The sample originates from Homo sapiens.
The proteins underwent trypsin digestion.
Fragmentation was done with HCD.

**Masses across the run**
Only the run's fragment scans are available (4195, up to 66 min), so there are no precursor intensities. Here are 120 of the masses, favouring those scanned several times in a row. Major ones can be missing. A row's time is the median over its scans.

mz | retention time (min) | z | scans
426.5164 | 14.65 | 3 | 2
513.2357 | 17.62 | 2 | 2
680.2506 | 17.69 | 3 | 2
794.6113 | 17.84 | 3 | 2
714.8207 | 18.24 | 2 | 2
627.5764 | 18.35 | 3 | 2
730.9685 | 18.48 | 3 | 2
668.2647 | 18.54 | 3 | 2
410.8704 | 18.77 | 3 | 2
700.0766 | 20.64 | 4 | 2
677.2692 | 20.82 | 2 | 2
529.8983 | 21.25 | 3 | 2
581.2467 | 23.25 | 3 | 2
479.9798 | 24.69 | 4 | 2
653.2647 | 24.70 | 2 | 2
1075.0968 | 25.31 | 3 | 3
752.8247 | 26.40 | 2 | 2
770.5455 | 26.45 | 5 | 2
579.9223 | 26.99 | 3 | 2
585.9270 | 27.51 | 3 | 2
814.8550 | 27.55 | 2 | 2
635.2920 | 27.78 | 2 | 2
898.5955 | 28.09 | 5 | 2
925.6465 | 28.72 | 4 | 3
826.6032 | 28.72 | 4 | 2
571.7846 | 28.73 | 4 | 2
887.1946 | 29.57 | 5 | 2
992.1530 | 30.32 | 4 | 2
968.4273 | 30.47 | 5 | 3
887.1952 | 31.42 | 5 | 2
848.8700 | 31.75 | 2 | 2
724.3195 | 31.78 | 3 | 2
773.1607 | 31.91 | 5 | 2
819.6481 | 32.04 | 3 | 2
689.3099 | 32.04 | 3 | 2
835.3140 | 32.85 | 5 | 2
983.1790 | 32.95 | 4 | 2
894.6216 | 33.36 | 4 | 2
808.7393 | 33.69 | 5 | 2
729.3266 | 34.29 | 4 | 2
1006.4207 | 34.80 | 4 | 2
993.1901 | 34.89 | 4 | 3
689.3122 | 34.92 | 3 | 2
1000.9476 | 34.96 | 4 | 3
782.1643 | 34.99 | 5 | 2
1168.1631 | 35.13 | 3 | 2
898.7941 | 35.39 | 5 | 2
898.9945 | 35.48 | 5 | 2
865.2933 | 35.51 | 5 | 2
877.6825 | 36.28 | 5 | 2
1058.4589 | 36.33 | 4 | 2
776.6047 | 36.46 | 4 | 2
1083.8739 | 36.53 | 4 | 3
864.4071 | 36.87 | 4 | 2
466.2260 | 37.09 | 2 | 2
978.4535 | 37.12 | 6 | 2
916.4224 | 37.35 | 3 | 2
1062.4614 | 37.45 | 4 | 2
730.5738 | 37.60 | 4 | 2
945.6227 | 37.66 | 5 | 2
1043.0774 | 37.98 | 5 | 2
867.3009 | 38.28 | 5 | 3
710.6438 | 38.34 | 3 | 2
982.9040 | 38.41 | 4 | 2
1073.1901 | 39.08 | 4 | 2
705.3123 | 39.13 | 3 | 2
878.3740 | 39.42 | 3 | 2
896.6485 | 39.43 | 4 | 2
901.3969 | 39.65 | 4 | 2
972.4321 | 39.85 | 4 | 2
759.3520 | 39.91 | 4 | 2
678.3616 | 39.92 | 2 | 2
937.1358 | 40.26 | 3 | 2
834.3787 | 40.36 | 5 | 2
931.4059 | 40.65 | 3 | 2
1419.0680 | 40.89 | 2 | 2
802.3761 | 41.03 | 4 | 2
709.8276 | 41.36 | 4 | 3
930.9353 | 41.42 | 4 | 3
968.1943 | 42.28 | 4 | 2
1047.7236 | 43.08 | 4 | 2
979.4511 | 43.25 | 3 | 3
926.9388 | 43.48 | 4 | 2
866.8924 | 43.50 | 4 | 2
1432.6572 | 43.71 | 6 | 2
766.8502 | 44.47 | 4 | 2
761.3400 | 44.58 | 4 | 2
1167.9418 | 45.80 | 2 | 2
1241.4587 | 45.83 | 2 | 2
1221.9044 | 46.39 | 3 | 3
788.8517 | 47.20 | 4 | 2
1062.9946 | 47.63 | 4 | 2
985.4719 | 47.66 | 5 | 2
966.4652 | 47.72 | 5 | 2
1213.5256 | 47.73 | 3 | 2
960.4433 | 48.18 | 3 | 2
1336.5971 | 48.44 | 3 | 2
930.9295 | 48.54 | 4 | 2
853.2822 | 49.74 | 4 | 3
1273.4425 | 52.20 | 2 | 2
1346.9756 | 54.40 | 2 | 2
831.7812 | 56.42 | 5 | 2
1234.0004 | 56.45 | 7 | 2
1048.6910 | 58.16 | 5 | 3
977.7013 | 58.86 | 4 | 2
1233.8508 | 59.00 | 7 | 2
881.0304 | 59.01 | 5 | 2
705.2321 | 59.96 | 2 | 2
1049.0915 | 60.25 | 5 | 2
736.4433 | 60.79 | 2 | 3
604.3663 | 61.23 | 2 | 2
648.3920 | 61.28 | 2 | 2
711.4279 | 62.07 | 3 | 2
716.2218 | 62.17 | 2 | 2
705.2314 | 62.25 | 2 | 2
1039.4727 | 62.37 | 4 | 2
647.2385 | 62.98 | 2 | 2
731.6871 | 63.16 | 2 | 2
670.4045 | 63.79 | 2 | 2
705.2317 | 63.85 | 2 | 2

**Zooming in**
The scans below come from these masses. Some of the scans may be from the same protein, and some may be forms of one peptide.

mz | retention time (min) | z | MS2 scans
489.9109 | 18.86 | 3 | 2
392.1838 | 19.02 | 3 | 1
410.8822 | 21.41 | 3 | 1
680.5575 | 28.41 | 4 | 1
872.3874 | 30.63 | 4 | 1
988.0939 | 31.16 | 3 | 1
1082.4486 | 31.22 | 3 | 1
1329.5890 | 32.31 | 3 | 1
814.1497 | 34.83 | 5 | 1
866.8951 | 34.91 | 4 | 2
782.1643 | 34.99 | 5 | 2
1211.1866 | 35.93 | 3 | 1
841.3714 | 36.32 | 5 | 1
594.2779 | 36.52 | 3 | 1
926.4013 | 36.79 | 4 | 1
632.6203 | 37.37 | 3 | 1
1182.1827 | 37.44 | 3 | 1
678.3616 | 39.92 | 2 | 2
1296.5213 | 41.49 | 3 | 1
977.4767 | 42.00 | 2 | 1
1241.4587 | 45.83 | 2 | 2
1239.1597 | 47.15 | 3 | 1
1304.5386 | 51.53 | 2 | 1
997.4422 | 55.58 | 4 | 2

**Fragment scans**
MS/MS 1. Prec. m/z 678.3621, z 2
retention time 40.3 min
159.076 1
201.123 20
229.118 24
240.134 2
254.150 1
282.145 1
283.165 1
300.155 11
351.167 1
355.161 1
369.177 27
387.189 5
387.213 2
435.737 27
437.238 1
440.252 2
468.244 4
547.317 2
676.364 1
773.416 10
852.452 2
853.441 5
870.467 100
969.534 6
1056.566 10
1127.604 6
Peak assignments: 547.317 y5; 676.364 y6; 773.416 y7; 387.213 y7 2+; 870.467 y8; 435.737 y8 2+; 969.534 y9; 1056.566 y10; 1127.604 y11; 229.118 b2; 300.155 b3; 387.189 b4; 852.452 y8-H2O; 853.441 y8-NH3; 282.145 b3-H2O; 369.177 b4-H2O; 468.244 b5-H2O; 201.123 a2; 159.076 internal-AS; 437.238 internal-PPEL
Call: DLASVPPELTASR
P(correct): 99%
Competing matches: none close
From: Segment polarity protein dishevelled homolog DVL-3 (DVL3, Q92997)

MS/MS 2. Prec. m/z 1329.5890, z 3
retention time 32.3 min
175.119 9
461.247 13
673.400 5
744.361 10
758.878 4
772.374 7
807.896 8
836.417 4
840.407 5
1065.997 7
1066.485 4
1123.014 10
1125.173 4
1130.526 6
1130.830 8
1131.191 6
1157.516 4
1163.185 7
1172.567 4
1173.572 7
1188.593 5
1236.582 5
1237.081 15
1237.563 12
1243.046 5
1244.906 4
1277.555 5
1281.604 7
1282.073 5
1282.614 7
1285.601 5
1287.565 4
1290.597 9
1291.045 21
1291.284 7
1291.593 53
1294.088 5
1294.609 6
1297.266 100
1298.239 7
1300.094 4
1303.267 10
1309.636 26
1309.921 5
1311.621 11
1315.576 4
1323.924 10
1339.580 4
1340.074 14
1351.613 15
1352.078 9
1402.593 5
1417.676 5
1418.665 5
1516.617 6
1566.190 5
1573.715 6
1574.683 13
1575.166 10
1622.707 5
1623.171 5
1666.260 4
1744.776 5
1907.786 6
Peak assignments: 175.119 y1; 461.247 y4; 673.400 y6; 840.407 y7; 1291.045 y24 2+; 1339.580 y25 2+; 744.361 b8; 1172.567 b12; 1309.636 b13; 772.374 b15 2+; 807.896 b16 2+; 836.417 b17 2+; 1236.582 b25 2+; 1188.593 y11-H3PO4; 1417.676 y13-H3PO4; 1290.597 y25-H3PO4 2+; 1516.617 y28-NH3 2+; 1291.593 b13-H2O; 1323.924 precursor-NH3 3+; 1340.074 y25 2+ isotope
Call: TGGIGDSRPPSFHPHAGGGSQENLDNDTETDS[+79.9663]LVSAQR
P(correct): 60%
Competing matches: TGGIGDSRPPSFHPHAGGGSQENLDNDTET[+79.9663]DSLVSAQR (prob. 15%); TGGIGDSRPPSFHPHAGGGSQENLDNDT[+79.9663]ETDSLVSAQR (prob. 10%)
Same sequence; the site is what is uncertain.
From: Segment polarity protein dishevelled homolog DVL-3 (DVL3, Q92997)

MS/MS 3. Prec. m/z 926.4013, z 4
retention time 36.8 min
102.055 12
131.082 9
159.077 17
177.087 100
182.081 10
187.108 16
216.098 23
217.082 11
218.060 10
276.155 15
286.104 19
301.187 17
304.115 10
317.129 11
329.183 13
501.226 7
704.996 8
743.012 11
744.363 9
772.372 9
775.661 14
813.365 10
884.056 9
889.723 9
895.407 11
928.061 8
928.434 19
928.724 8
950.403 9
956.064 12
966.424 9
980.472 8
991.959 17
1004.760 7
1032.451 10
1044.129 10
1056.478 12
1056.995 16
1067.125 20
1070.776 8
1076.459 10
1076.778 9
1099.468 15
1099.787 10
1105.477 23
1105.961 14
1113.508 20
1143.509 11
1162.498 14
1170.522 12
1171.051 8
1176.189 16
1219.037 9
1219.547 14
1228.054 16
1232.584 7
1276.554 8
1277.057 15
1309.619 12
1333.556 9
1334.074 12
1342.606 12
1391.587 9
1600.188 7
Peak assignments: 177.087 y2; 276.155 y3; 159.077 b2; 216.098 b3; 329.183 b4; 501.226 b6; 744.363 b8; 1309.619 b13; 772.372 b15 2+; 1105.477 b22 2+; 1162.498 b23 2+; 1219.037 b24 2+; 1276.554 b25 2+; 1333.556 b26 2+; 1076.459 b31 3+; 1176.189 b34 3+; 1334.074 y26-H3PO4 2+; 991.959 b21-H3PO4 2+; 1032.451 b21-NH3 2+; 1056.478 b22-H3PO4 2+; 1113.508 b23-H3PO4 2+; 131.082 a2; 301.187 a4; 187.108 internal-VS; 217.082 internal-DT; 286.104 internal-TDS-H2O; 304.115 internal-TDS; 102.055 E immonium; 1219.547 b24 2+ isotope; 1277.057 b25 2+ isotope
Call: TGGIGDSRPPSFHPHAGGGS[+79.9663]QENLDNDTETDSLVSA
P(correct): 90%
Competing matches: none close
From: Segment polarity protein dishevelled homolog DVL-3 (DVL3, Q92997)

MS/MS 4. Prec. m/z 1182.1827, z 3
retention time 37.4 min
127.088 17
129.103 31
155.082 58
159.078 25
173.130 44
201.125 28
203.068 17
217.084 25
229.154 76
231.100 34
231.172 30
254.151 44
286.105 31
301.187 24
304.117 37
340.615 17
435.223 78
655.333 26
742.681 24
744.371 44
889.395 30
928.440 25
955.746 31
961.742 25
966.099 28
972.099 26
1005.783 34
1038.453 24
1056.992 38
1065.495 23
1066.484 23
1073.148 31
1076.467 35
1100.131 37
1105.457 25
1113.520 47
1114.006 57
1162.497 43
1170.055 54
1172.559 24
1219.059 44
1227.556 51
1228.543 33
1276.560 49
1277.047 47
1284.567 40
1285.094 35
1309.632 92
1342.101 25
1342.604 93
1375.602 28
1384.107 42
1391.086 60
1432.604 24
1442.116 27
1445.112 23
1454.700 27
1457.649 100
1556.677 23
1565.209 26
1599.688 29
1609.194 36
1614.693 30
Against scan 3, this peptide measures about 158.05 Da lighter. Recurring here: scan 3's b2, b8, b13, b22 2+, b23 2+, b24 2+ and b25 2+.
Peak assignments: 231.172 y2; 159.078 b2; 744.371 b8; 1172.559 b12; 1309.632 b13; 655.333 b13 2+; 1105.457 b22 2+; 1162.497 b23 2+; 1219.059 b24 2+; 1276.560 b25 2+; 1391.086 b27 2+; 1556.677 b30 2+; 1599.688 y30-H2O 2+; 1113.520 b23-H3PO4 2+; 1170.055 b24-H3PO4 2+; 1227.556 b25-H3PO4 2+; 1284.567 b26-H3PO4 2+; 1342.101 b27-H3PO4 2+; 1432.604 b28-H2O 2+; 1565.209 b31-H3PO4 2+; 286.105 internal-TDS-H2O; 304.117 internal-TDS
Call: TGGIGDSRPPSFHPHAGGGS[+79.9663]QENLDNDTETDSLV
P(correct): 90%
Competing matches: none close
From: Segment polarity protein dishevelled homolog DVL-3 (DVL3, Q92997)

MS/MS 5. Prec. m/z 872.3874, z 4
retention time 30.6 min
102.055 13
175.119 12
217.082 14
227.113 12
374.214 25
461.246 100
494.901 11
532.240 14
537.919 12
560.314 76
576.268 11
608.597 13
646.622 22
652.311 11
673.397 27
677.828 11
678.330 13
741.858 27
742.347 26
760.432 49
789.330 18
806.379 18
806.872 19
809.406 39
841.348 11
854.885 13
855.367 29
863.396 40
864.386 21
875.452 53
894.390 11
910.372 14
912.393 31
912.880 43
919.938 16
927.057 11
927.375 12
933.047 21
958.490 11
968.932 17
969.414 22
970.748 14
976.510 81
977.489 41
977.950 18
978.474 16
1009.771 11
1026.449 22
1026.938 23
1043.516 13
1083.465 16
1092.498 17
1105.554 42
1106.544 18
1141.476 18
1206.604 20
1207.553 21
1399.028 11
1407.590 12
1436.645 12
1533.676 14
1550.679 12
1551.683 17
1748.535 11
Peak assignments: 175.119 y1; 374.214 y3; 461.246 y4; 560.314 y5; 673.397 y6; 760.432 y7; 875.452 y8; 976.510 y9; 1105.554 y10; 1206.604 y11; 1550.679 y14; 809.406 b7; 1043.516 b9; 855.367 b16 2+; 912.393 b17 2+; 608.597 b17 3+; 968.932 b18 2+; 1026.449 b19 2+; 1083.465 b20 2+; 1407.590 b26 2+; 958.490 y9-H2O; 652.311 y12-H2O 2+; 1533.676 y14-NH3; 227.113 b2-NH3; 677.828 b14-H3PO4 2+; 741.858 b15-H3PO4 2+; 806.379 b16-H3PO4 2+; 863.396 b17-H3PO4 2+; 919.938 b18-H3PO4 2+; 217.082 internal-DT; 102.055 E immonium; 678.330 b14-H3PO4 2+ isotope; 1551.683 y14 isotope
Call: SRPPSFHPHAGGGS[+79.9663]QENLDNDTETDSLVSAQR
P(correct): 98%
Competing matches: none close
From: Segment polarity protein dishevelled homolog DVL-3 (DVL3, Q92997)

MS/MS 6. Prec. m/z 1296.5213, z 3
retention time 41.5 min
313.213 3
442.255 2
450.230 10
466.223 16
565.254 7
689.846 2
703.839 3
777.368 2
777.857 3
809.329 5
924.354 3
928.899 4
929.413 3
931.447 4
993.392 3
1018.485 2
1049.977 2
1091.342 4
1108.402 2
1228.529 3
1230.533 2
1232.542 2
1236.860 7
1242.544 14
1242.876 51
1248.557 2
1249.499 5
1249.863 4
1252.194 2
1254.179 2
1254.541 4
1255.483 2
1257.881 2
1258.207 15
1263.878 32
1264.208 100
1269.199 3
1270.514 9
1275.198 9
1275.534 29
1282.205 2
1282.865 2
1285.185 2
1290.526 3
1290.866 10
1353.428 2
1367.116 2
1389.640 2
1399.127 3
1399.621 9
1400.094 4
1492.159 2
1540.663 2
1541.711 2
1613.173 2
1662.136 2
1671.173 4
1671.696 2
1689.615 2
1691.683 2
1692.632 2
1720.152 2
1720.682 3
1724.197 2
Peak assignments: 450.230 y4; 565.254 y5; 809.329 y7; 924.354 y8; 1091.342 y9; 1353.428 y11; 313.213 b2; 442.255 b3; 931.447 b8; 466.223 b8 2+; 1018.485 b9; 703.839 b13 2+; 777.368 b14 2+; 928.899 b17 2+; 1049.977 b19 2+; 1399.127 b25 2+; 1662.136 b29 2+; 993.392 y9-H3PO4; 1108.402 y10-H3PO4; 1255.483 y11-H3PO4; 1691.683 y15-H3PO4; 1389.640 b13-NH3; 1613.173 b29-H3PO4 2+; 1263.878 precursor-H3PO4 3+; 1275.198 precursor-CH4SO 3+; 1290.526 precursor-H2O 3+; 1290.866 precursor-NH3 3+; 1264.208 precursor-H3PO4 3+ isotope; 1275.534 precursor-CH4SO 3+ isotope; 1399.621 b25 2+ isotope
Call: RREPGGYDSSSTLM[+15.9949]SSELETTSFFDS[+79.9663]DEDDSTSR
P(correct): 90%
Competing matches: none close
From: Segment polarity protein dishevelled homolog DVL-3 (DVL3, Q92997)

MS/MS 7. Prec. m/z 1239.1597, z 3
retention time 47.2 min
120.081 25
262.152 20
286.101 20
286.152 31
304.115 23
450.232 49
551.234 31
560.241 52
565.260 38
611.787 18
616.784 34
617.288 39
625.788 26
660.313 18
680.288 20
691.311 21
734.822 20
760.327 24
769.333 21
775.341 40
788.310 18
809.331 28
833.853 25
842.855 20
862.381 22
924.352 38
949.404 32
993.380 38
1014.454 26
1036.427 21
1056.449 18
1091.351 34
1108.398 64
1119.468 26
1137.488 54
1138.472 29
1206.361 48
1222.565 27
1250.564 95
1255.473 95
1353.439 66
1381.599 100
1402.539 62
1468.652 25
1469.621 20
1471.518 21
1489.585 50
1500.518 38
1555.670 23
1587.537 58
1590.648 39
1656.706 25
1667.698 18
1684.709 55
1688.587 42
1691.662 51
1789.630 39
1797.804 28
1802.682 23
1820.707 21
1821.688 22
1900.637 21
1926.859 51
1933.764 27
Compared with scan 6, this peptide measures about 172.08 Da lighter. Shared peaks include scan 6's y4, y5, y7, y8, y9 and y11. Shifted by that mass, divided by the ion's charge: scan 6's b14 2+ to 691.311 (b13 2+ here), b17 2+ to 842.855 (b16 2+ here).
Peak assignments: 262.152 y2; 450.232 y4; 565.260 y5; 680.288 y6; 809.331 y7; 924.352 y8; 1091.351 y9; 1206.361 y10; 1353.439 y11; 1500.518 y12; 1587.537 y13; 1688.587 y14; 1789.630 y15; 286.152 b2; 660.313 b6; 775.341 b7; 862.381 b8; 949.404 b9; 1036.427 b10; 1137.488 b11; 1250.564 b12; 625.788 b12 2+; 1381.599 b13; 691.311 b13 2+; 1468.652 b14; 734.822 b14 2+; 1555.670 b15; 1684.709 b16; 842.855 b16 2+; 1797.804 b17; 1926.859 b18; 1014.454 b19 2+; 993.380 y9-H3PO4; 1108.398 y10-H3PO4; 1255.473 y11-H3PO4; 1402.539 y12-H3PO4; 1489.585 y13-H3PO4; 1590.648 y14-H3PO4; 1691.662 y15-H3PO4; 1820.707 y16-H3PO4; 1933.764 y17-H3PO4; 1119.468 b11-H2O; 560.241 b11-H2O 2+; 616.784 b12-H2O 2+; 769.333 b15-H2O 2+; 1667.698 b16-NH3; 833.853 b16-H2O 2+; 1056.449 b20-NH3 2+; 1469.621 b27-H3PO4 2+; 1222.565 a12; 286.101 internal-SSE-H2O; 304.115 internal-SSE; 120.081 F immonium; 617.288 b12-H2O 2+ isotope
Call: REPGGYDSSSTLMSSELETTSFFDS[+79.9663]DEDDSTSR
P(correct): 99%
Competing matches: none close
From: Segment polarity protein dishevelled homolog DVL-3 (DVL3, Q92997)

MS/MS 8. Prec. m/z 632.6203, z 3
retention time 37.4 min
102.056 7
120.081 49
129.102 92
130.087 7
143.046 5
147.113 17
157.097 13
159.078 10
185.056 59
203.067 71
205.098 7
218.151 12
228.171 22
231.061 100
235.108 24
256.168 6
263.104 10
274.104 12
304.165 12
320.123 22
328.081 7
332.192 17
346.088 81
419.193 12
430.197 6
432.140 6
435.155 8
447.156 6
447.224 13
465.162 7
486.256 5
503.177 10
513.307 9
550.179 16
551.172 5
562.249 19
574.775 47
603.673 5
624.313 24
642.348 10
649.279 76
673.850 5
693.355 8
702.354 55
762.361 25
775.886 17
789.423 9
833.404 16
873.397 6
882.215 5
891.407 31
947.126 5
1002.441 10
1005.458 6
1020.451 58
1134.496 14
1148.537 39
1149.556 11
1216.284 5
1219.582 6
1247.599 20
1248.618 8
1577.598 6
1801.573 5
Peak assignments: 147.113 y1; 218.151 y2; 332.192 y3; 447.224 y4; 562.249 y5; 649.279 y6; 762.361 y7; 891.407 y8; 1020.451 y9; 1148.537 y10; 574.775 y10 2+; 624.313 y11 2+; 673.850 y12 2+; 702.354 y13 2+; 775.886 y14 2+; 833.404 y15 2+; 231.061 b2; 346.088 b3; 550.179 b5; 1005.458 b9; 1134.496 b10; 129.102 y1-H2O; 130.087 y1-NH3; 430.197 y4-NH3; 873.397 y8-H2O; 1002.441 y9-H2O; 693.355 y13-H2O 2+; 328.081 b3-H2O; 203.067 a2; 157.097 internal-GV; 205.098 internal-FG; 228.171 internal-VK; 235.108 internal-DF-CO; 256.168 internal-GVV; 263.104 internal-DF; 304.165 internal-FGV; 320.123 internal-DFG; 419.193 internal-DFGV; 432.140 internal-SDDN; 486.256 internal-VKEE; 102.056 E immonium; 120.081 F immonium
Call: DDDFGVVKEEISDDNAK
P(correct): 99%
Competing matches: none close
From: Segment polarity protein dishevelled homolog DVL-3 (DVL3, Q92997)

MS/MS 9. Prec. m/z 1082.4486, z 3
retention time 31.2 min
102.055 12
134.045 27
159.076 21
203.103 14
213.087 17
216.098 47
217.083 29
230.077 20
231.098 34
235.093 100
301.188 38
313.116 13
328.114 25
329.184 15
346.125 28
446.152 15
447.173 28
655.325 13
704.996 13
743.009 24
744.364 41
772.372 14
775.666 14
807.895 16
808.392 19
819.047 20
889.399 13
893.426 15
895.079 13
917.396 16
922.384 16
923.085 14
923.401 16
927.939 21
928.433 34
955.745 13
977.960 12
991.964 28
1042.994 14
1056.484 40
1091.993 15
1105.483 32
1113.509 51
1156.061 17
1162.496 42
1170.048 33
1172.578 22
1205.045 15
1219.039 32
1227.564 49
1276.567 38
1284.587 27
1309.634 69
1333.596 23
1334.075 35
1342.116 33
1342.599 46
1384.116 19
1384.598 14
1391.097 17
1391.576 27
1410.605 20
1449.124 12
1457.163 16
Compared with scan 4, the neutral mass is about 299.20 Da lighter. Shared peaks include scan 4's b8, b12, b13, b13 2+, b23 2+, b24 2+, b25 2+ and b27 2+.
Peak assignments: 134.045 y1; 235.093 y2; 159.076 b2; 216.098 b3; 329.184 b4; 744.364 b8; 1172.578 b12; 1309.634 b13; 655.325 b13 2+; 772.372 b15 2+; 807.895 b16 2+; 893.426 b19 2+; 1105.483 b22 2+; 1162.496 b23 2+; 1219.039 b24 2+; 1276.567 b25 2+; 1333.596 b26 2+; 1391.097 b27 2+; 217.083 y2-H2O; 346.125 y3-H2O; 447.173 y4-H2O; 927.939 b20-H3PO4 2+; 991.964 b21-H3PO4 2+; 1056.484 b22-H3PO4 2+; 1113.509 b23-H3PO4 2+; 1170.048 b24-H3PO4 2+; 1227.564 b25-H3PO4 2+; 1284.587 b26-H3PO4 2+; 1342.116 b27-H3PO4 2+; 1457.163 b29-H3PO4 2+; 301.188 a4; 203.103 internal-TE-CO; 213.087 internal-TE-H2O; 230.077 internal-DN; 231.098 internal-TE; 446.152 internal-DNDT; 102.055 E immonium; 808.392 b16 2+ isotope; 928.433 b20-H3PO4 2+ isotope
Call: TGGIGDSRPPSFHPHAGGGS[+79.9663]QENLDNDTETD
P(correct): 99%
Competing matches: none close
From: Segment polarity protein dishevelled homolog DVL-3 (DVL3, Q92997)

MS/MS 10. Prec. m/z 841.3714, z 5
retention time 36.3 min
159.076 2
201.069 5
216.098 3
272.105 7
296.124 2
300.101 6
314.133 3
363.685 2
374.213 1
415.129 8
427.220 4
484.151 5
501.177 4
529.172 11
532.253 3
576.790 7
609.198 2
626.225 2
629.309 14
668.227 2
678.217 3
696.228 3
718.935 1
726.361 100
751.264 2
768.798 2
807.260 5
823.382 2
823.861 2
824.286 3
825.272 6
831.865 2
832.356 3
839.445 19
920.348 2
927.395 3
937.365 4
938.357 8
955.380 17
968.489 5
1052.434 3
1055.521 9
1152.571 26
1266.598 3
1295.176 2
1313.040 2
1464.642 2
Peak assignments: 532.253 y4; 629.309 y5; 726.361 y6; 363.685 y6 2+; 839.445 y7; 968.489 y8; 1055.521 y9; 1152.571 y10; 576.790 y10 2+; 159.076 internal-SA; 296.124 internal-PSE-H2O; 314.133 internal-PSE; 427.220 internal-PSEL
Call: C[+57.0215]FNGRVVSWLVSAEGS[+79.9663]HPDPAPFC[+57.0215]ADNPSELPPPMER
P(correct): 20%
Competing matches: C[+57.0215]FNGRVVSWLVS[+79.9663]AEGSHPDPAPFC[+57.0215]ADNPSELPPPMER (prob. 20%); C[+57.0215]FNGRVVS[+79.9663]WLVSAEGSHPDPAPFC[+57.0215]ADNPSELPPPMER (prob. 20%); something else (prob. 40%)
Same sequence; the site is what is uncertain.
From: Segment polarity protein dishevelled homolog DVL-3 (DVL3, Q92997), if the peptide is right

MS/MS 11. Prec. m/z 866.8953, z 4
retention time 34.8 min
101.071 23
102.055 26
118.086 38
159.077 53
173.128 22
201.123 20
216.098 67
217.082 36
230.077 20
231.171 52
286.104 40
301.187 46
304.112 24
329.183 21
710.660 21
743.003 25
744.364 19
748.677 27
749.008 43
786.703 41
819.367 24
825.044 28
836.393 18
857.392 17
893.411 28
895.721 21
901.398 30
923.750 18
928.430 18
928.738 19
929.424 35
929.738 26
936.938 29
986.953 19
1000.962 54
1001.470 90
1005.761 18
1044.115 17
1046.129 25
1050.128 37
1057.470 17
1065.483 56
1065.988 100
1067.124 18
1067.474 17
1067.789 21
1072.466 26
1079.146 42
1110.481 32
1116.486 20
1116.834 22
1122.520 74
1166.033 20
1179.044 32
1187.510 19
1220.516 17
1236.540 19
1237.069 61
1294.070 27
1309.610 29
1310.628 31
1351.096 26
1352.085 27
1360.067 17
Relative to scan 4, this peptide measures about 79.97 Da lighter. Recurring here: scan 4's b2, b8, b13 and y2. Moved by the same mass, divided by the ion's charge: that scan's b22 2+ to 1065.483, b23 2+ to 1122.520, b27 2+ to 1351.096.
Peak assignments: 118.086 y1; 231.171 y2; 1220.516 y23 2+; 1046.129 y30 3+; 159.077 b2; 216.098 b3; 329.183 b4; 744.364 b8; 1309.610 b13; 836.393 b17 2+; 893.411 b19 2+; 936.938 b20 2+; 1000.962 b21 2+; 1065.483 b22 2+; 710.660 b22 3+; 1122.520 b23 2+; 748.677 b23 3+; 1179.044 b24 2+; 1351.096 b27 2+; 1116.486 b33 3+; 1352.085 y26-H2O 2+; 928.430 b20-NH3 2+; 301.187 a4; 286.104 internal-TDS-H2O; 304.112 internal-TDS; 101.071 Q immonium; 102.055 E immonium; 749.008 b23 3+ isotope; 1001.470 b21 2+ isotope; 1065.988 b22 2+ isotope
Call: TGGIGDSRPPSFHPHAGGGSQENLDNDTETDSLV
P(correct): 90%
Competing matches: none close
From: Segment polarity protein dishevelled homolog DVL-3 (DVL3, Q92997)

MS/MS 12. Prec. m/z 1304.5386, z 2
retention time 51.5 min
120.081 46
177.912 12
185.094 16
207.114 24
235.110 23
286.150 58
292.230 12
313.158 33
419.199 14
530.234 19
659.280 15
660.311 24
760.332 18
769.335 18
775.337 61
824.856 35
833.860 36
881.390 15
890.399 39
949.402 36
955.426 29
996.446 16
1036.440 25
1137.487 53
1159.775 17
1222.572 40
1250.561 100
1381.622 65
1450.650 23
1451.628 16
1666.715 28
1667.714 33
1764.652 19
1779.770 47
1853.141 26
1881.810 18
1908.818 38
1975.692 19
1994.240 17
Compared with scan 7, the neutral mass is about 1107.39 Da lighter. The peaks in common include scan 7's b2, b6, b7, b9, b10, b11, b12 and b13.
Peak assignments: 313.158 y2; 286.150 b2; 660.311 b6; 775.337 b7; 949.402 b9; 1036.440 b10; 1137.487 b11; 1250.561 b12; 1381.622 b13; 1764.652 b16; 955.426 y8-H2O; 1450.650 b14-H2O; 1451.628 b14-NH3; 769.335 b15-H3PO4 2+; 1666.715 b16-H3PO4; 833.860 b16-H3PO4 2+; 1779.770 b17-H3PO4; 890.399 b17-H3PO4 2+; 1908.818 b18-H3PO4; 1222.572 a12; 207.114 internal-SF-CO; 235.110 internal-SF; 120.081 F immonium; 1667.714 b16-H3PO4 isotope
Call: REPGGYDSSSTLMSS[+79.9663]ELETTSFF
P(correct): 55%
Competing matches: REPGGYDSSSTLMS[+79.9663]SELETTSFF (prob. 45%)
Same sequence; the site is what is uncertain.
From: Segment polarity protein dishevelled homolog DVL-3 (DVL3, Q92997)

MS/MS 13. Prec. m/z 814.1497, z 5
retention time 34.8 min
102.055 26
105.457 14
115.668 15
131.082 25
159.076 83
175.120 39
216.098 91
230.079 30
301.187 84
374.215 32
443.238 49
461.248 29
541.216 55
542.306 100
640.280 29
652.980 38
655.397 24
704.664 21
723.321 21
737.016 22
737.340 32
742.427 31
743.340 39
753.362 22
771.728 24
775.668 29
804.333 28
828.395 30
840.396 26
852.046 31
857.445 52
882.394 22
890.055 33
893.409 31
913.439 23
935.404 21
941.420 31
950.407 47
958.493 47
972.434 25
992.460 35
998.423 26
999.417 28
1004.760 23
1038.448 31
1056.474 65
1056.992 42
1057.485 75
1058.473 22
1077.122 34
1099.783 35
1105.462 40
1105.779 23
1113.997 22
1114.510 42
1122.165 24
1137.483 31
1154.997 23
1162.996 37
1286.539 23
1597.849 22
Peak assignments: 175.120 y1; 374.215 y3; 541.216 y4; 640.280 y5; 753.362 y6; 840.396 y7; 1056.474 y9; 159.076 b2; 216.098 b3; 1105.462 b11; 443.238 y4-H3PO4; 542.306 y5-H3PO4; 655.397 y6-H3PO4; 742.427 y7-H3PO4; 857.445 y8-H3PO4; 958.493 y9-H3PO4; 1038.448 y9-H2O; 131.082 a2; 230.079 internal-DN; 102.055 E immonium; 1057.485 y9 isotope
Call: TGGIGDS[+79.9663]RPPSFHPHAGGGSQENLDNDTETDSLVS[+79.9663]AQR
P(correct): 40%
Competing matches: TGGIGDSRPPSFHPHAGGGS[+79.9663]QENLDNDTETDSLVS[+79.9663]AQR (prob. 30%); TGGIGDSRPPS[+79.9663]FHPHAGGGSQENLDNDTETDSLVS[+79.9663]AQR (prob. 15%); something else (prob. 15%)
Same sequence; the site is what is uncertain.
From: Segment polarity protein dishevelled homolog DVL-3 (DVL3, Q92997)

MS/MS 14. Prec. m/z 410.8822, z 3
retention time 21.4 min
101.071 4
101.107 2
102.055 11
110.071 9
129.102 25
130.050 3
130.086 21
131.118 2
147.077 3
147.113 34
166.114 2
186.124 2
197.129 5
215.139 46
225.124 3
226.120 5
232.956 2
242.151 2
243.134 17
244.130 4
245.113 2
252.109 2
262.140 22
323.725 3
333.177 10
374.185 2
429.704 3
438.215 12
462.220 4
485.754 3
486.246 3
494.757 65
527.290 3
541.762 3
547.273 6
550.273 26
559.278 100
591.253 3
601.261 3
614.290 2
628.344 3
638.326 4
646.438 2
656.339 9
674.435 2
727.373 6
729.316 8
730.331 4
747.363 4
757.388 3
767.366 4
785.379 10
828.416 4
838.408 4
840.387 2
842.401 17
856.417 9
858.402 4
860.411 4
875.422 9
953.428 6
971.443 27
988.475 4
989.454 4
Peak assignments: 147.113 y1; 262.140 y2; 333.177 y3; 462.220 y4; 747.363 y6; 374.185 y6 2+; 875.422 y7; 438.215 y7 2+; 494.757 y8 2+; 559.278 y9 2+; 243.134 b2; 129.102 y1-H2O; 130.086 y1-NH3; 244.130 y2-H2O; 245.113 y2-NH3; 730.331 y6-NH3; 858.402 y7-NH3; 429.704 y7-NH3 2+; 485.754 y8-H2O 2+; 486.246 y8-NH3 2+; 550.273 y9-H2O 2+; 225.124 b2-H2O; 215.139 a2; 242.151 internal-LQ; 527.290 internal-ELQR; 101.071 Q immonium; 101.107 K immonium; 102.055 E immonium
Call: IELQREEADK
P(correct): 99%
Competing matches: none close
From: Heterogeneous nuclear ribonucleoprotein U-like protein 1 (HNRNPUL1, Q9BUJ2)

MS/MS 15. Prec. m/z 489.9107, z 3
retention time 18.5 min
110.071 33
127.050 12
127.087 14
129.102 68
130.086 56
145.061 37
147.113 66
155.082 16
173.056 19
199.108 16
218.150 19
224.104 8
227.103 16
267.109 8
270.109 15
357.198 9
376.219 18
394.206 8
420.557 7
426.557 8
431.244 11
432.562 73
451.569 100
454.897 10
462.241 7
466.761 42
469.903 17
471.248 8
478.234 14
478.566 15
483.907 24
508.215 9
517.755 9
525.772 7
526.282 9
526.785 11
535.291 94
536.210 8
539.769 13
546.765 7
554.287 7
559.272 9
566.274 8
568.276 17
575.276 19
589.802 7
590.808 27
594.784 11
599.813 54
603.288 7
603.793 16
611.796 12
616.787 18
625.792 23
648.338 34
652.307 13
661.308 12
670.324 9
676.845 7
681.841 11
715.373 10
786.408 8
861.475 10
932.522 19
Peak assignments: 147.113 y1; 218.150 y2; 376.219 y4; 861.475 y8; 431.244 y8 2+; 932.522 y9; 466.761 y9 2+; 535.291 y10 2+; 599.813 y11 2+; 648.338 y12 2+; 432.562 y12 3+; 676.845 y13 2+; 451.569 y13 3+; 173.056 b2; 270.109 b3; 536.210 b5; 625.792 b12 2+; 661.308 b13 2+; 129.102 y1-H2O; 130.086 y1-NH3; 526.282 y10-H2O 2+; 590.808 y11-H2O 2+; 616.787 b12-H2O 2+; 652.307 b13-H2O 2+; 145.061 a2; 508.215 a5; 483.907 precursor-H2O 3+; 127.087 internal-GP-CO; 155.082 internal-GP; 199.108 internal-PE-CO; 227.103 internal-PE; 267.109 internal-EH; 110.071 H immonium; 526.785 y10-H2O 2+ isotope
Call: DGPEHATRLN[+0.9840]GTAK
P(correct): 95%
Competing matches: none close
From: Segment polarity protein dishevelled homolog DVL-3 (DVL3, Q92997)

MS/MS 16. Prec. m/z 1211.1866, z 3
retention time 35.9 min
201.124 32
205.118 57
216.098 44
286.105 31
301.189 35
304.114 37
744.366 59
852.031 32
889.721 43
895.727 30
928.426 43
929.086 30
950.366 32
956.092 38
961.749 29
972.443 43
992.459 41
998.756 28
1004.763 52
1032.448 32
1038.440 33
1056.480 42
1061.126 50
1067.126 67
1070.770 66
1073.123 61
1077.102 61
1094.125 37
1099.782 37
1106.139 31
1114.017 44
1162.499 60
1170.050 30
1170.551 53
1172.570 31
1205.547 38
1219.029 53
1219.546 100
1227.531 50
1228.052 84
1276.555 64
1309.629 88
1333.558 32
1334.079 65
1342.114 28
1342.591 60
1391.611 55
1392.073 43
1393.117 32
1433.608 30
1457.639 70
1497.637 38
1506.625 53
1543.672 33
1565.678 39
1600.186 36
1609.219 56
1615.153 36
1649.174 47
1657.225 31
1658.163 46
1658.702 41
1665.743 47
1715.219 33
Against scan 3, the neutral mass is about 71.04 Da lighter. The peaks in common include that scan's b3, b8, b13, b23 2+, b24 2+, b25 2+ and b26 2+. Moved by the same mass: scan 3's y3 to 205.118 (y2 here).
Peak assignments: 205.118 y2; 216.098 b3; 744.366 b8; 1172.570 b12; 1309.629 b13; 1162.499 b23 2+; 1219.029 b24 2+; 1276.555 b25 2+; 1333.558 b26 2+; 1615.153 y30-NH3 2+; 1032.448 b21-NH3 2+; 1056.480 b22-H3PO4 2+; 1170.050 b24-H3PO4 2+; 1342.114 b27-H3PO4 2+; 1497.637 b29-NH3 2+; 1649.174 b32-NH3 2+; 286.105 internal-TDS-H2O; 304.114 internal-TDS; 1170.551 b24-H3PO4 2+ isotope
Call: TGGIGDSRPPSFHPHAGGGS[+79.9663]QENLDNDTETDSLVS
P(correct): 90%
Competing matches: none close
From: Segment polarity protein dishevelled homolog DVL-3 (DVL3, Q92997)

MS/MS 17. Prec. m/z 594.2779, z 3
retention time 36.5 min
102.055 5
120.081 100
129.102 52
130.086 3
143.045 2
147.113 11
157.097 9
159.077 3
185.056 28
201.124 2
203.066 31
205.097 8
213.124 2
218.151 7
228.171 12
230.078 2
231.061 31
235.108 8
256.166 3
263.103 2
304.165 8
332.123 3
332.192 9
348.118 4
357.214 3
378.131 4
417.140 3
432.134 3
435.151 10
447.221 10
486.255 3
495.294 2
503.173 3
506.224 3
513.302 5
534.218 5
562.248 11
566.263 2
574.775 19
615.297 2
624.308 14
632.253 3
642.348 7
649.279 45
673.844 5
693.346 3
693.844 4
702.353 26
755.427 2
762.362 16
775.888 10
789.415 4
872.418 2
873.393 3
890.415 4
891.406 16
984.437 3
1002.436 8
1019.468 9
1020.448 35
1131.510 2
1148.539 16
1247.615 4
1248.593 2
Compared with scan 8, this peptide measures about 115.03 Da lighter. Shared peaks include that scan's y8, y9, y10, y10 2+, y11 2+, y12 2+, y13 2+ and y14 2+. Moved by the same mass: scan 8's b5 to 435.151 (b4 here), b10 to 1019.468 (b9 here).
Peak assignments: 147.113 y1; 218.151 y2; 332.192 y3; 447.221 y4; 562.248 y5; 649.279 y6; 762.362 y7; 891.406 y8; 1020.448 y9; 1148.539 y10; 574.775 y10 2+; 1247.615 y11; 624.308 y11 2+; 673.844 y12 2+; 702.353 y13 2+; 775.888 y14 2+; 231.061 b2; 378.131 b3; 435.151 b4; 534.218 b5; 1019.468 b9; 129.102 y1-H2O; 130.086 y1-NH3; 201.124 y2-NH3; 632.253 y6-NH3; 1131.510 y10-NH3; 566.263 y10-NH3 2+; 615.297 y11-H2O 2+; 693.346 y13-H2O 2+; 693.844 y13-NH3 2+; 417.140 b4-H2O; 872.418 b8-H2O; 873.393 b8-NH3; 1002.436 b9-NH3; 203.066 a2; 506.224 a5; 157.097 internal-GV; 205.097 internal-FG; 228.171 internal-VK; 230.078 internal-DN; 235.108 internal-DF-CO; 256.166 internal-GVV; 263.103 internal-DF; 304.165 internal-FGV; 357.214 internal-VKE; 432.134 internal-SDDN; 486.255 internal-VKEE; 102.055 E immonium; 120.081 F immonium
Call: DDFGVVKEEISDDNAK
P(correct): 99%
Competing matches: none close
From: Segment polarity protein dishevelled homolog DVL-3 (DVL3, Q92997)

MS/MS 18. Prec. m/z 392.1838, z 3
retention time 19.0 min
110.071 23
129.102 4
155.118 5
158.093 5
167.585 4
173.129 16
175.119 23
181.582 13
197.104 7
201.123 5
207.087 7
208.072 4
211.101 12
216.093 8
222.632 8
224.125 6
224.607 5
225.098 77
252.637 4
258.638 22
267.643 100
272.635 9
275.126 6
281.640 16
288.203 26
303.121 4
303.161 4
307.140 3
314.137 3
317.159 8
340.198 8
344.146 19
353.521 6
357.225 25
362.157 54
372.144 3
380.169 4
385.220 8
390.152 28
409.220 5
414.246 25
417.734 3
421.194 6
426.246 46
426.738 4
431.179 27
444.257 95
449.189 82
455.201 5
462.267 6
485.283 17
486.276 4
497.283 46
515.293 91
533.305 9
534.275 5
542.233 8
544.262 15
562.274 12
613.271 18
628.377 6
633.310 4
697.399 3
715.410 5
Peak assignments: 175.119 y1; 288.203 y2; 455.201 y3; 542.233 y4; 613.271 y5; 307.140 y5 2+; 225.098 b2; 362.157 b3; 181.582 b3 2+; 449.189 b4; 562.274 b5; 281.640 b5 2+; 633.310 b6; 317.159 b6 2+; 158.093 y1-NH3; 357.225 y3-H3PO4; 444.257 y4-H3PO4; 222.632 y4-H3PO4 2+; 515.293 y5-H3PO4; 628.377 y6-H3PO4; 715.410 y7-H3PO4; 426.738 y8-H3PO4 2+; 207.087 b2-H2O; 344.146 b3-H2O; 431.179 b4-H2O; 216.093 b4-H2O 2+; 272.635 b5-H2O 2+; 197.104 a2; 421.194 a4; 534.275 a5; 173.129 internal-SL-CO; 201.123 internal-SL; 275.126 internal-HH; 409.220 internal-HSLA; 110.071 H immonium
Call: SHHSLASS[+79.9663]LR
P(correct): 98%
Competing matches: none close
From: Segment polarity protein dishevelled homolog DVL-3 (DVL3, Q92997)

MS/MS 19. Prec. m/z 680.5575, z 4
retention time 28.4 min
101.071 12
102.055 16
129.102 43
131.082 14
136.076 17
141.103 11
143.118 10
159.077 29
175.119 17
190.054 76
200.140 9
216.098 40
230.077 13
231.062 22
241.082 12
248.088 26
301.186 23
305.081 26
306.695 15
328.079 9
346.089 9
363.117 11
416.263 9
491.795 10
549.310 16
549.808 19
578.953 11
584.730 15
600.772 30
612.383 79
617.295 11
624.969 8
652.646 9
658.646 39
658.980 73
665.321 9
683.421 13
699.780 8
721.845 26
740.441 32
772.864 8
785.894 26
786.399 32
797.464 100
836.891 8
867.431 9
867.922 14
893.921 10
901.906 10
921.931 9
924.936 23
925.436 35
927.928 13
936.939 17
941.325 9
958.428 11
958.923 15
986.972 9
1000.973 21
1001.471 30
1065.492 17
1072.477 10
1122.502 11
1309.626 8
Relative to scan 11, this peptide measures about 745.35 Da lighter. The peaks in common include scan 11's b2, b3, b13, b20 2+, b21 2+, b22 2+ and b23 2+.
Peak assignments: 248.088 y2; 363.117 y3; 159.077 b2; 216.098 b3; 1309.626 b13; 936.939 b20 2+; 624.969 b20 3+; 1000.973 b21 2+; 1065.492 b22 2+; 1122.502 b23 2+; 230.077 y2-H2O; 231.062 y2-NH3; 346.089 y3-NH3; 927.928 b20-H2O 2+; 131.082 a2; 101.071 Q immonium; 102.055 E immonium; 1001.471 b21 2+ isotope
Call: TGGIGDSRPPSFHPHAGGGSQENLDND
P(correct): 90%
Competing matches: none close
From: Segment polarity protein dishevelled homolog DVL-3 (DVL3, Q92997)

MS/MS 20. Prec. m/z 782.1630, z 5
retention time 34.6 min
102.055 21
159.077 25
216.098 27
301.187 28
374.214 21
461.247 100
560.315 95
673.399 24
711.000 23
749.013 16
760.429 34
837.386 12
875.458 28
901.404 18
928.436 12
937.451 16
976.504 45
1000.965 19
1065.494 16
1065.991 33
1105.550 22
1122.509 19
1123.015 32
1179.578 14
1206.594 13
Against scan 11, this peptide measures about 442.23 Da heavier. The peaks in common include that scan's b2, b3, b21 2+, b22 2+ and b23 2+. Shifted by that mass: that scan's y1 to 560.315 (y5 here), y2 to 673.399 (y6 here).
Peak assignments: 374.214 y3; 461.247 y4; 560.315 y5; 673.399 y6; 760.429 y7; 875.458 y8; 976.504 y9; 1105.550 y10; 1206.594 y11; 159.077 b2; 216.098 b3; 1000.965 b21 2+; 1065.494 b22 2+; 1122.509 b23 2+; 928.436 b20-NH3 2+; 102.055 E immonium; 1065.991 b22 2+ isotope; 1123.015 b23 2+ isotope
Call: TGGIGDSRPPSFHPHAGGGSQENLDNDTETDSLVSAQR
P(correct): 90%
Competing matches: none close
From: Segment polarity protein dishevelled homolog DVL-3 (DVL3, Q92997)

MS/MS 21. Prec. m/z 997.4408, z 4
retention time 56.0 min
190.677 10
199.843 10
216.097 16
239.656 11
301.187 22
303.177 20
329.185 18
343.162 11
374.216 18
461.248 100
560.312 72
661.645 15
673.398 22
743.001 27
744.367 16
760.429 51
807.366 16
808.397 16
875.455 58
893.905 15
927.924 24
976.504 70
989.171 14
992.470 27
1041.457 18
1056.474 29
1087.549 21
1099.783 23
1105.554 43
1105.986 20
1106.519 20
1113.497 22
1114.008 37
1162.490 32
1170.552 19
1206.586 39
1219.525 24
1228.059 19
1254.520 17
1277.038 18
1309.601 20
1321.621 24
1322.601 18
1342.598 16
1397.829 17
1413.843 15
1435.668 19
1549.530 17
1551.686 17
Compared with scan 20, this peptide measures about 79.96 Da heavier. Shared peaks include scan 20's y4, y5, y6, y7, y8, y9, y10 and y11. Moved by the same mass, divided by the ion's charge: scan 20's b23 2+ to 1162.490.
Peak assignments: 303.177 y2; 374.216 y3; 461.248 y4; 560.312 y5; 673.398 y6; 760.429 y7; 875.455 y8; 976.504 y9; 1105.554 y10; 1206.586 y11; 1321.621 y12; 1435.668 y13; 216.097 b3; 329.185 b4; 744.367 b8; 1162.490 b23 2+; 1087.549 y10-H2O; 927.924 b20-H3PO4 2+; 1056.474 b22-H3PO4 2+; 1113.497 b23-H3PO4 2+; 301.187 a4; 343.162 internal-NLD; 1114.008 b23-H3PO4 2+ isotope
Call: TGGIGDSRPPS[+79.9663]FHPHAGGGSQENLDNDTETDSLVSAQR
P(correct): 55%
Competing matches: TGGIGDSRPPSFHPHAGGGS[+79.9663]QENLDNDTETDSLVSAQR (prob. 25%); TGGIGDS[+79.9663]RPPSFHPHAGGGSQENLDNDTETDSLVSAQR (prob. 10%)
Same sequence; the site is what is uncertain.
From: Segment polarity protein dishevelled homolog DVL-3 (DVL3, Q92997)

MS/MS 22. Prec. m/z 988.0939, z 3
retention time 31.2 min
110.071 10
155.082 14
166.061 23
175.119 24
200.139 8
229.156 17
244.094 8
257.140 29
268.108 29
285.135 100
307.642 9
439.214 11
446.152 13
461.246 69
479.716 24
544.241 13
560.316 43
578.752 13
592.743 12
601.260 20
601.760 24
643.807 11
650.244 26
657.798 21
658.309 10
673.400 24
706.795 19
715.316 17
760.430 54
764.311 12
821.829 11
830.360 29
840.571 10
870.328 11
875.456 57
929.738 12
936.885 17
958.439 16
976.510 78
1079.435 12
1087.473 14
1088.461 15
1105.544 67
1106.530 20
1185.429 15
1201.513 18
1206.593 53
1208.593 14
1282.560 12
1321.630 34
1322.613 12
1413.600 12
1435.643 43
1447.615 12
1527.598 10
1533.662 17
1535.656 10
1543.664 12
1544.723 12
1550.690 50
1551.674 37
Relative to scan 5, this peptide measures about 524.26 Da lighter. Shared peaks include that scan's y5, y6, y7, y8, y9, y10, y11 and y14. Moved by the same mass, divided by the ion's charge: that scan's b18 2+ to 706.795 (b13 2+ here), b19 2+ to 764.311 (b14 2+ here).
Peak assignments: 175.119 y1; 461.246 y4; 560.316 y5; 673.400 y6; 760.430 y7; 875.456 y8; 976.510 y9; 1105.544 y10; 1206.593 y11; 1321.630 y12; 1435.643 y13; 1550.690 y14; 285.135 b2; 1185.429 b11; 650.244 b12 2+; 706.795 b13 2+; 1527.598 b14; 764.311 b14 2+; 1533.662 y14-NH3; 830.360 b9-H3PO4; 958.439 b10-H3PO4; 479.716 b10-H3PO4 2+; 1087.473 b11-H3PO4; 544.241 b11-H3PO4 2+; 1201.513 b12-H3PO4; 601.260 b12-H3PO4 2+; 657.798 b13-H3PO4 2+; 715.316 b14-H3PO4 2+; 1543.664 b15-H3PO4; 870.328 b16-NH3 2+; 257.140 a2; 244.094 internal-EN; 446.152 internal-DNDT; 110.071 H immonium; 601.760 b12-H3PO4 2+ isotope
Call: FHPHAGGGS[+79.9663]QENLDNDTETDSLVSAQR
P(correct): 99%
Competing matches: none close
From: Segment polarity protein dishevelled homolog DVL-3 (DVL3, Q92997)

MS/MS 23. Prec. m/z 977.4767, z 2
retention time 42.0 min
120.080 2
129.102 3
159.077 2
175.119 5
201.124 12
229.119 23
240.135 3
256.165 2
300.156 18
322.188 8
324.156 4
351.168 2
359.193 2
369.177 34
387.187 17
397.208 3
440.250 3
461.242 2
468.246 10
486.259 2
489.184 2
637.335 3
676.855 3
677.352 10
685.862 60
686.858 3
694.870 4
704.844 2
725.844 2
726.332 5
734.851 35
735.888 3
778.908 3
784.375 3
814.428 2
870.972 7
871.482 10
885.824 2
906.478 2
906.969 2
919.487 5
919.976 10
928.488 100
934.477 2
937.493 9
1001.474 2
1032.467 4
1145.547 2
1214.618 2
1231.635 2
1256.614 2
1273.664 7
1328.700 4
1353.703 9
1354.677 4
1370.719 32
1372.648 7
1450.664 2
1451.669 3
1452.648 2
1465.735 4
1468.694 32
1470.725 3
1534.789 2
Relative to scan 1, this peptide measures about 598.23 Da heavier. The peaks in common include that scan's b2, b3 and b4. Moved by the same mass, divided by the ion's charge: scan 1's y5 to 1145.547 (y9 here), y8 to 1468.694 (y12 here), y8 2+ to 734.851 (y12 2+ here).
Peak assignments: 175.119 y1; 322.188 y2; 489.184 y3; 1032.467 y8; 1145.547 y9; 1468.694 y12; 734.851 y12 2+; 229.119 b2; 300.156 b3; 387.187 b4; 486.259 b5; 1273.664 y11-H3PO4; 637.335 y11-H3PO4 2+; 1370.719 y12-H3PO4; 1451.669 y12-NH3; 685.862 y12-H3PO4 2+; 725.844 y12-H2O 2+; 726.332 y12-NH3 2+; 778.908 y14-H3PO4 2+; 814.428 y15-H3PO4 2+; 870.972 y16-H3PO4 2+; 369.177 b4-H2O; 468.246 b5-H2O; 1534.789 b15-H3PO4; 201.124 a2; 359.193 a4; 928.488 precursor-H3PO4 2+; 159.077 internal-AS; 324.156 internal-PPE; 120.080 F immonium
Call: DLASVPPELTASRQS[+79.9663]FR
P(correct): 85%
Competing matches: DLASVPPELTAS[+79.9663]RQSFR (prob. 10%)
Same sequence; the site is what is uncertain.
From: Segment polarity protein dishevelled homolog DVL-3 (DVL3, Q92997)

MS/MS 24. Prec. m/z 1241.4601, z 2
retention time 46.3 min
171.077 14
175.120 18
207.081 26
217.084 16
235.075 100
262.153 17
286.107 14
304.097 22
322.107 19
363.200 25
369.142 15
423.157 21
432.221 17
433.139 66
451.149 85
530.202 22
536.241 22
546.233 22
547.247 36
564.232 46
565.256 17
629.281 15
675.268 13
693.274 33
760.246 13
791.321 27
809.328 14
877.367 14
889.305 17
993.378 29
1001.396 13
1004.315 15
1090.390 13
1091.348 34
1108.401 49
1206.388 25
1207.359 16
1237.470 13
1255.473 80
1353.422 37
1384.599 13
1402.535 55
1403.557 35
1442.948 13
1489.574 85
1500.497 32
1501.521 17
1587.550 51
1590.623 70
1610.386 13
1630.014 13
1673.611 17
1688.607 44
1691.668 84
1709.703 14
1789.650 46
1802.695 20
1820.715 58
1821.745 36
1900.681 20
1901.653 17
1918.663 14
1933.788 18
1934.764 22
Against scan 7, this peptide measures about 1233.55 Da lighter. Shared peaks include scan 7's y2, y9, y10, y11, y12, y13, y14 and y15. Shifted by that mass: scan 7's b16 to 451.149 (b4 here).
Peak assignments: 175.120 y1; 262.153 y2; 363.200 y3; 530.202 y4; 760.246 y6; 889.305 y7; 1004.315 y8; 1091.348 y9; 1206.388 y10; 1353.422 y11; 1500.497 y12; 1587.550 y13; 1688.607 y14; 1789.650 y15; 1918.663 y16; 235.075 b2; 322.107 b3; 451.149 b4; 564.232 b5; 693.274 b6; 432.221 y4-H3PO4; 547.247 y5-H3PO4; 791.321 y7-H3PO4; 993.378 y9-H3PO4; 1108.401 y10-H3PO4; 1255.473 y11-H3PO4; 1402.535 y12-H3PO4; 1489.574 y13-H3PO4; 1590.623 y14-H3PO4; 1691.668 y15-H3PO4; 1820.715 y16-H3PO4; 1900.681 y16-H2O; 1901.653 y16-NH3; 1933.788 y17-H3PO4; 171.077 b2-CH4SO; 304.097 b3-H2O; 433.139 b4-H2O; 546.233 b5-H2O; 629.281 b6-CH4SO; 675.268 b6-H2O; 877.367 b8-H2O; 207.081 a2; 423.157 a4; 536.241 a5; 217.084 internal-SE
Call: M[+15.9949]SSELETTSFFDSDEDDS[+79.9663]TSR
P(correct): 90%
Competing matches: none close
From: Segment polarity protein dishevelled homolog DVL-3 (DVL3, Q92997)

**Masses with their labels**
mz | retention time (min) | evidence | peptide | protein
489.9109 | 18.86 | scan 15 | DGPEHATRLN[+0.9840]GTAK | DVL3
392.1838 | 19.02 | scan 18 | SHHSLASS[+79.9663]LR | DVL3
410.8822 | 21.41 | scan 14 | IELQREEADK | HNRNPUL1
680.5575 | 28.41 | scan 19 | TGGIGDSRPPSFHPHAGGGSQENLDND | DVL3
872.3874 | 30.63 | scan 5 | SRPPSFHPHAGGGS[+79.9663]QENLDNDTETDSLVSAQR | DVL3
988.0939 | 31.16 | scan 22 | FHPHAGGGS[+79.9663]QENLDNDTETDSLVSAQR | DVL3
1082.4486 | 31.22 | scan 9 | TGGIGDSRPPSFHPHAGGGS[+79.9663]QENLDNDTETD | DVL3
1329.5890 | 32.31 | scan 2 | TGGIGDSRPPSFHPHAGGGSQENLDNDTETDS[+79.9663]LVSAQR (site uncertain) | DVL3
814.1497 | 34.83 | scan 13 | TGGIGDS[+79.9663]RPPSFHPHAGGGSQENLDNDTETDSLVS[+79.9663]AQR (site uncertain) | DVL3
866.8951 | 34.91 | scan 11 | TGGIGDSRPPSFHPHAGGGSQENLDNDTETDSLV | DVL3
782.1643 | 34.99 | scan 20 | TGGIGDSRPPSFHPHAGGGSQENLDNDTETDSLVSAQR | DVL3
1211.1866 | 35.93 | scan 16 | TGGIGDSRPPSFHPHAGGGS[+79.9663]QENLDNDTETDSLVS | DVL3
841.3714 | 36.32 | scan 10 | C[+57.0215]FNGRVVSWLVSAEGS[+79.9663]HPDPAPFC[+57.0215]ADNPSELPPPMER (only a guess) | DVL3, if the peptide is right
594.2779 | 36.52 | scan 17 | DDFGVVKEEISDDNAK | DVL3
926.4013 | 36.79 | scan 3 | TGGIGDSRPPSFHPHAGGGS[+79.9663]QENLDNDTETDSLVSA | DVL3
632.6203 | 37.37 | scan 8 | DDDFGVVKEEISDDNAK | DVL3
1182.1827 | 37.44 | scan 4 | TGGIGDSRPPSFHPHAGGGS[+79.9663]QENLDNDTETDSLV | DVL3
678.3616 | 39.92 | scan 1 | DLASVPPELTASR | DVL3
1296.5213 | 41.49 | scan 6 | RREPGGYDSSSTLM[+15.9949]SSELETTSFFDS[+79.9663]DEDDSTSR | DVL3
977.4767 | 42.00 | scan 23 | DLASVPPELTASRQS[+79.9663]FR (site uncertain) | DVL3
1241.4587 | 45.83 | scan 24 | M[+15.9949]SSELETTSFFDSDEDDS[+79.9663]TSR | DVL3
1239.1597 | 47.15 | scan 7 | REPGGYDSSSTLMSSELETTSFFDS[+79.9663]DEDDSTSR | DVL3
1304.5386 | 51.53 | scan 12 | REPGGYDSSSTLMSS[+79.9663]ELETTSFF (site uncertain) | DVL3
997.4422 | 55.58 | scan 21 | TGGIGDSRPPS[+79.9663]FHPHAGGGSQENLDNDTETDSLVSAQR (site uncertain) | DVL3

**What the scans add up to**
- Scans 1, 2, 3, 4, 5, 6, 7, 8, 9, 11, 12, 13, 15, 16, 17, 18, 19, 20, 21, 22, 23 and 24: 18 peptides of Segment polarity protein dishevelled homolog DVL-3 (DVL3, Q92997). These scans cover residues 50-66, 106-143, 150-163, 167-200, 636-645 and 686-702 of its 716 residues. Scan 10 may belong here too.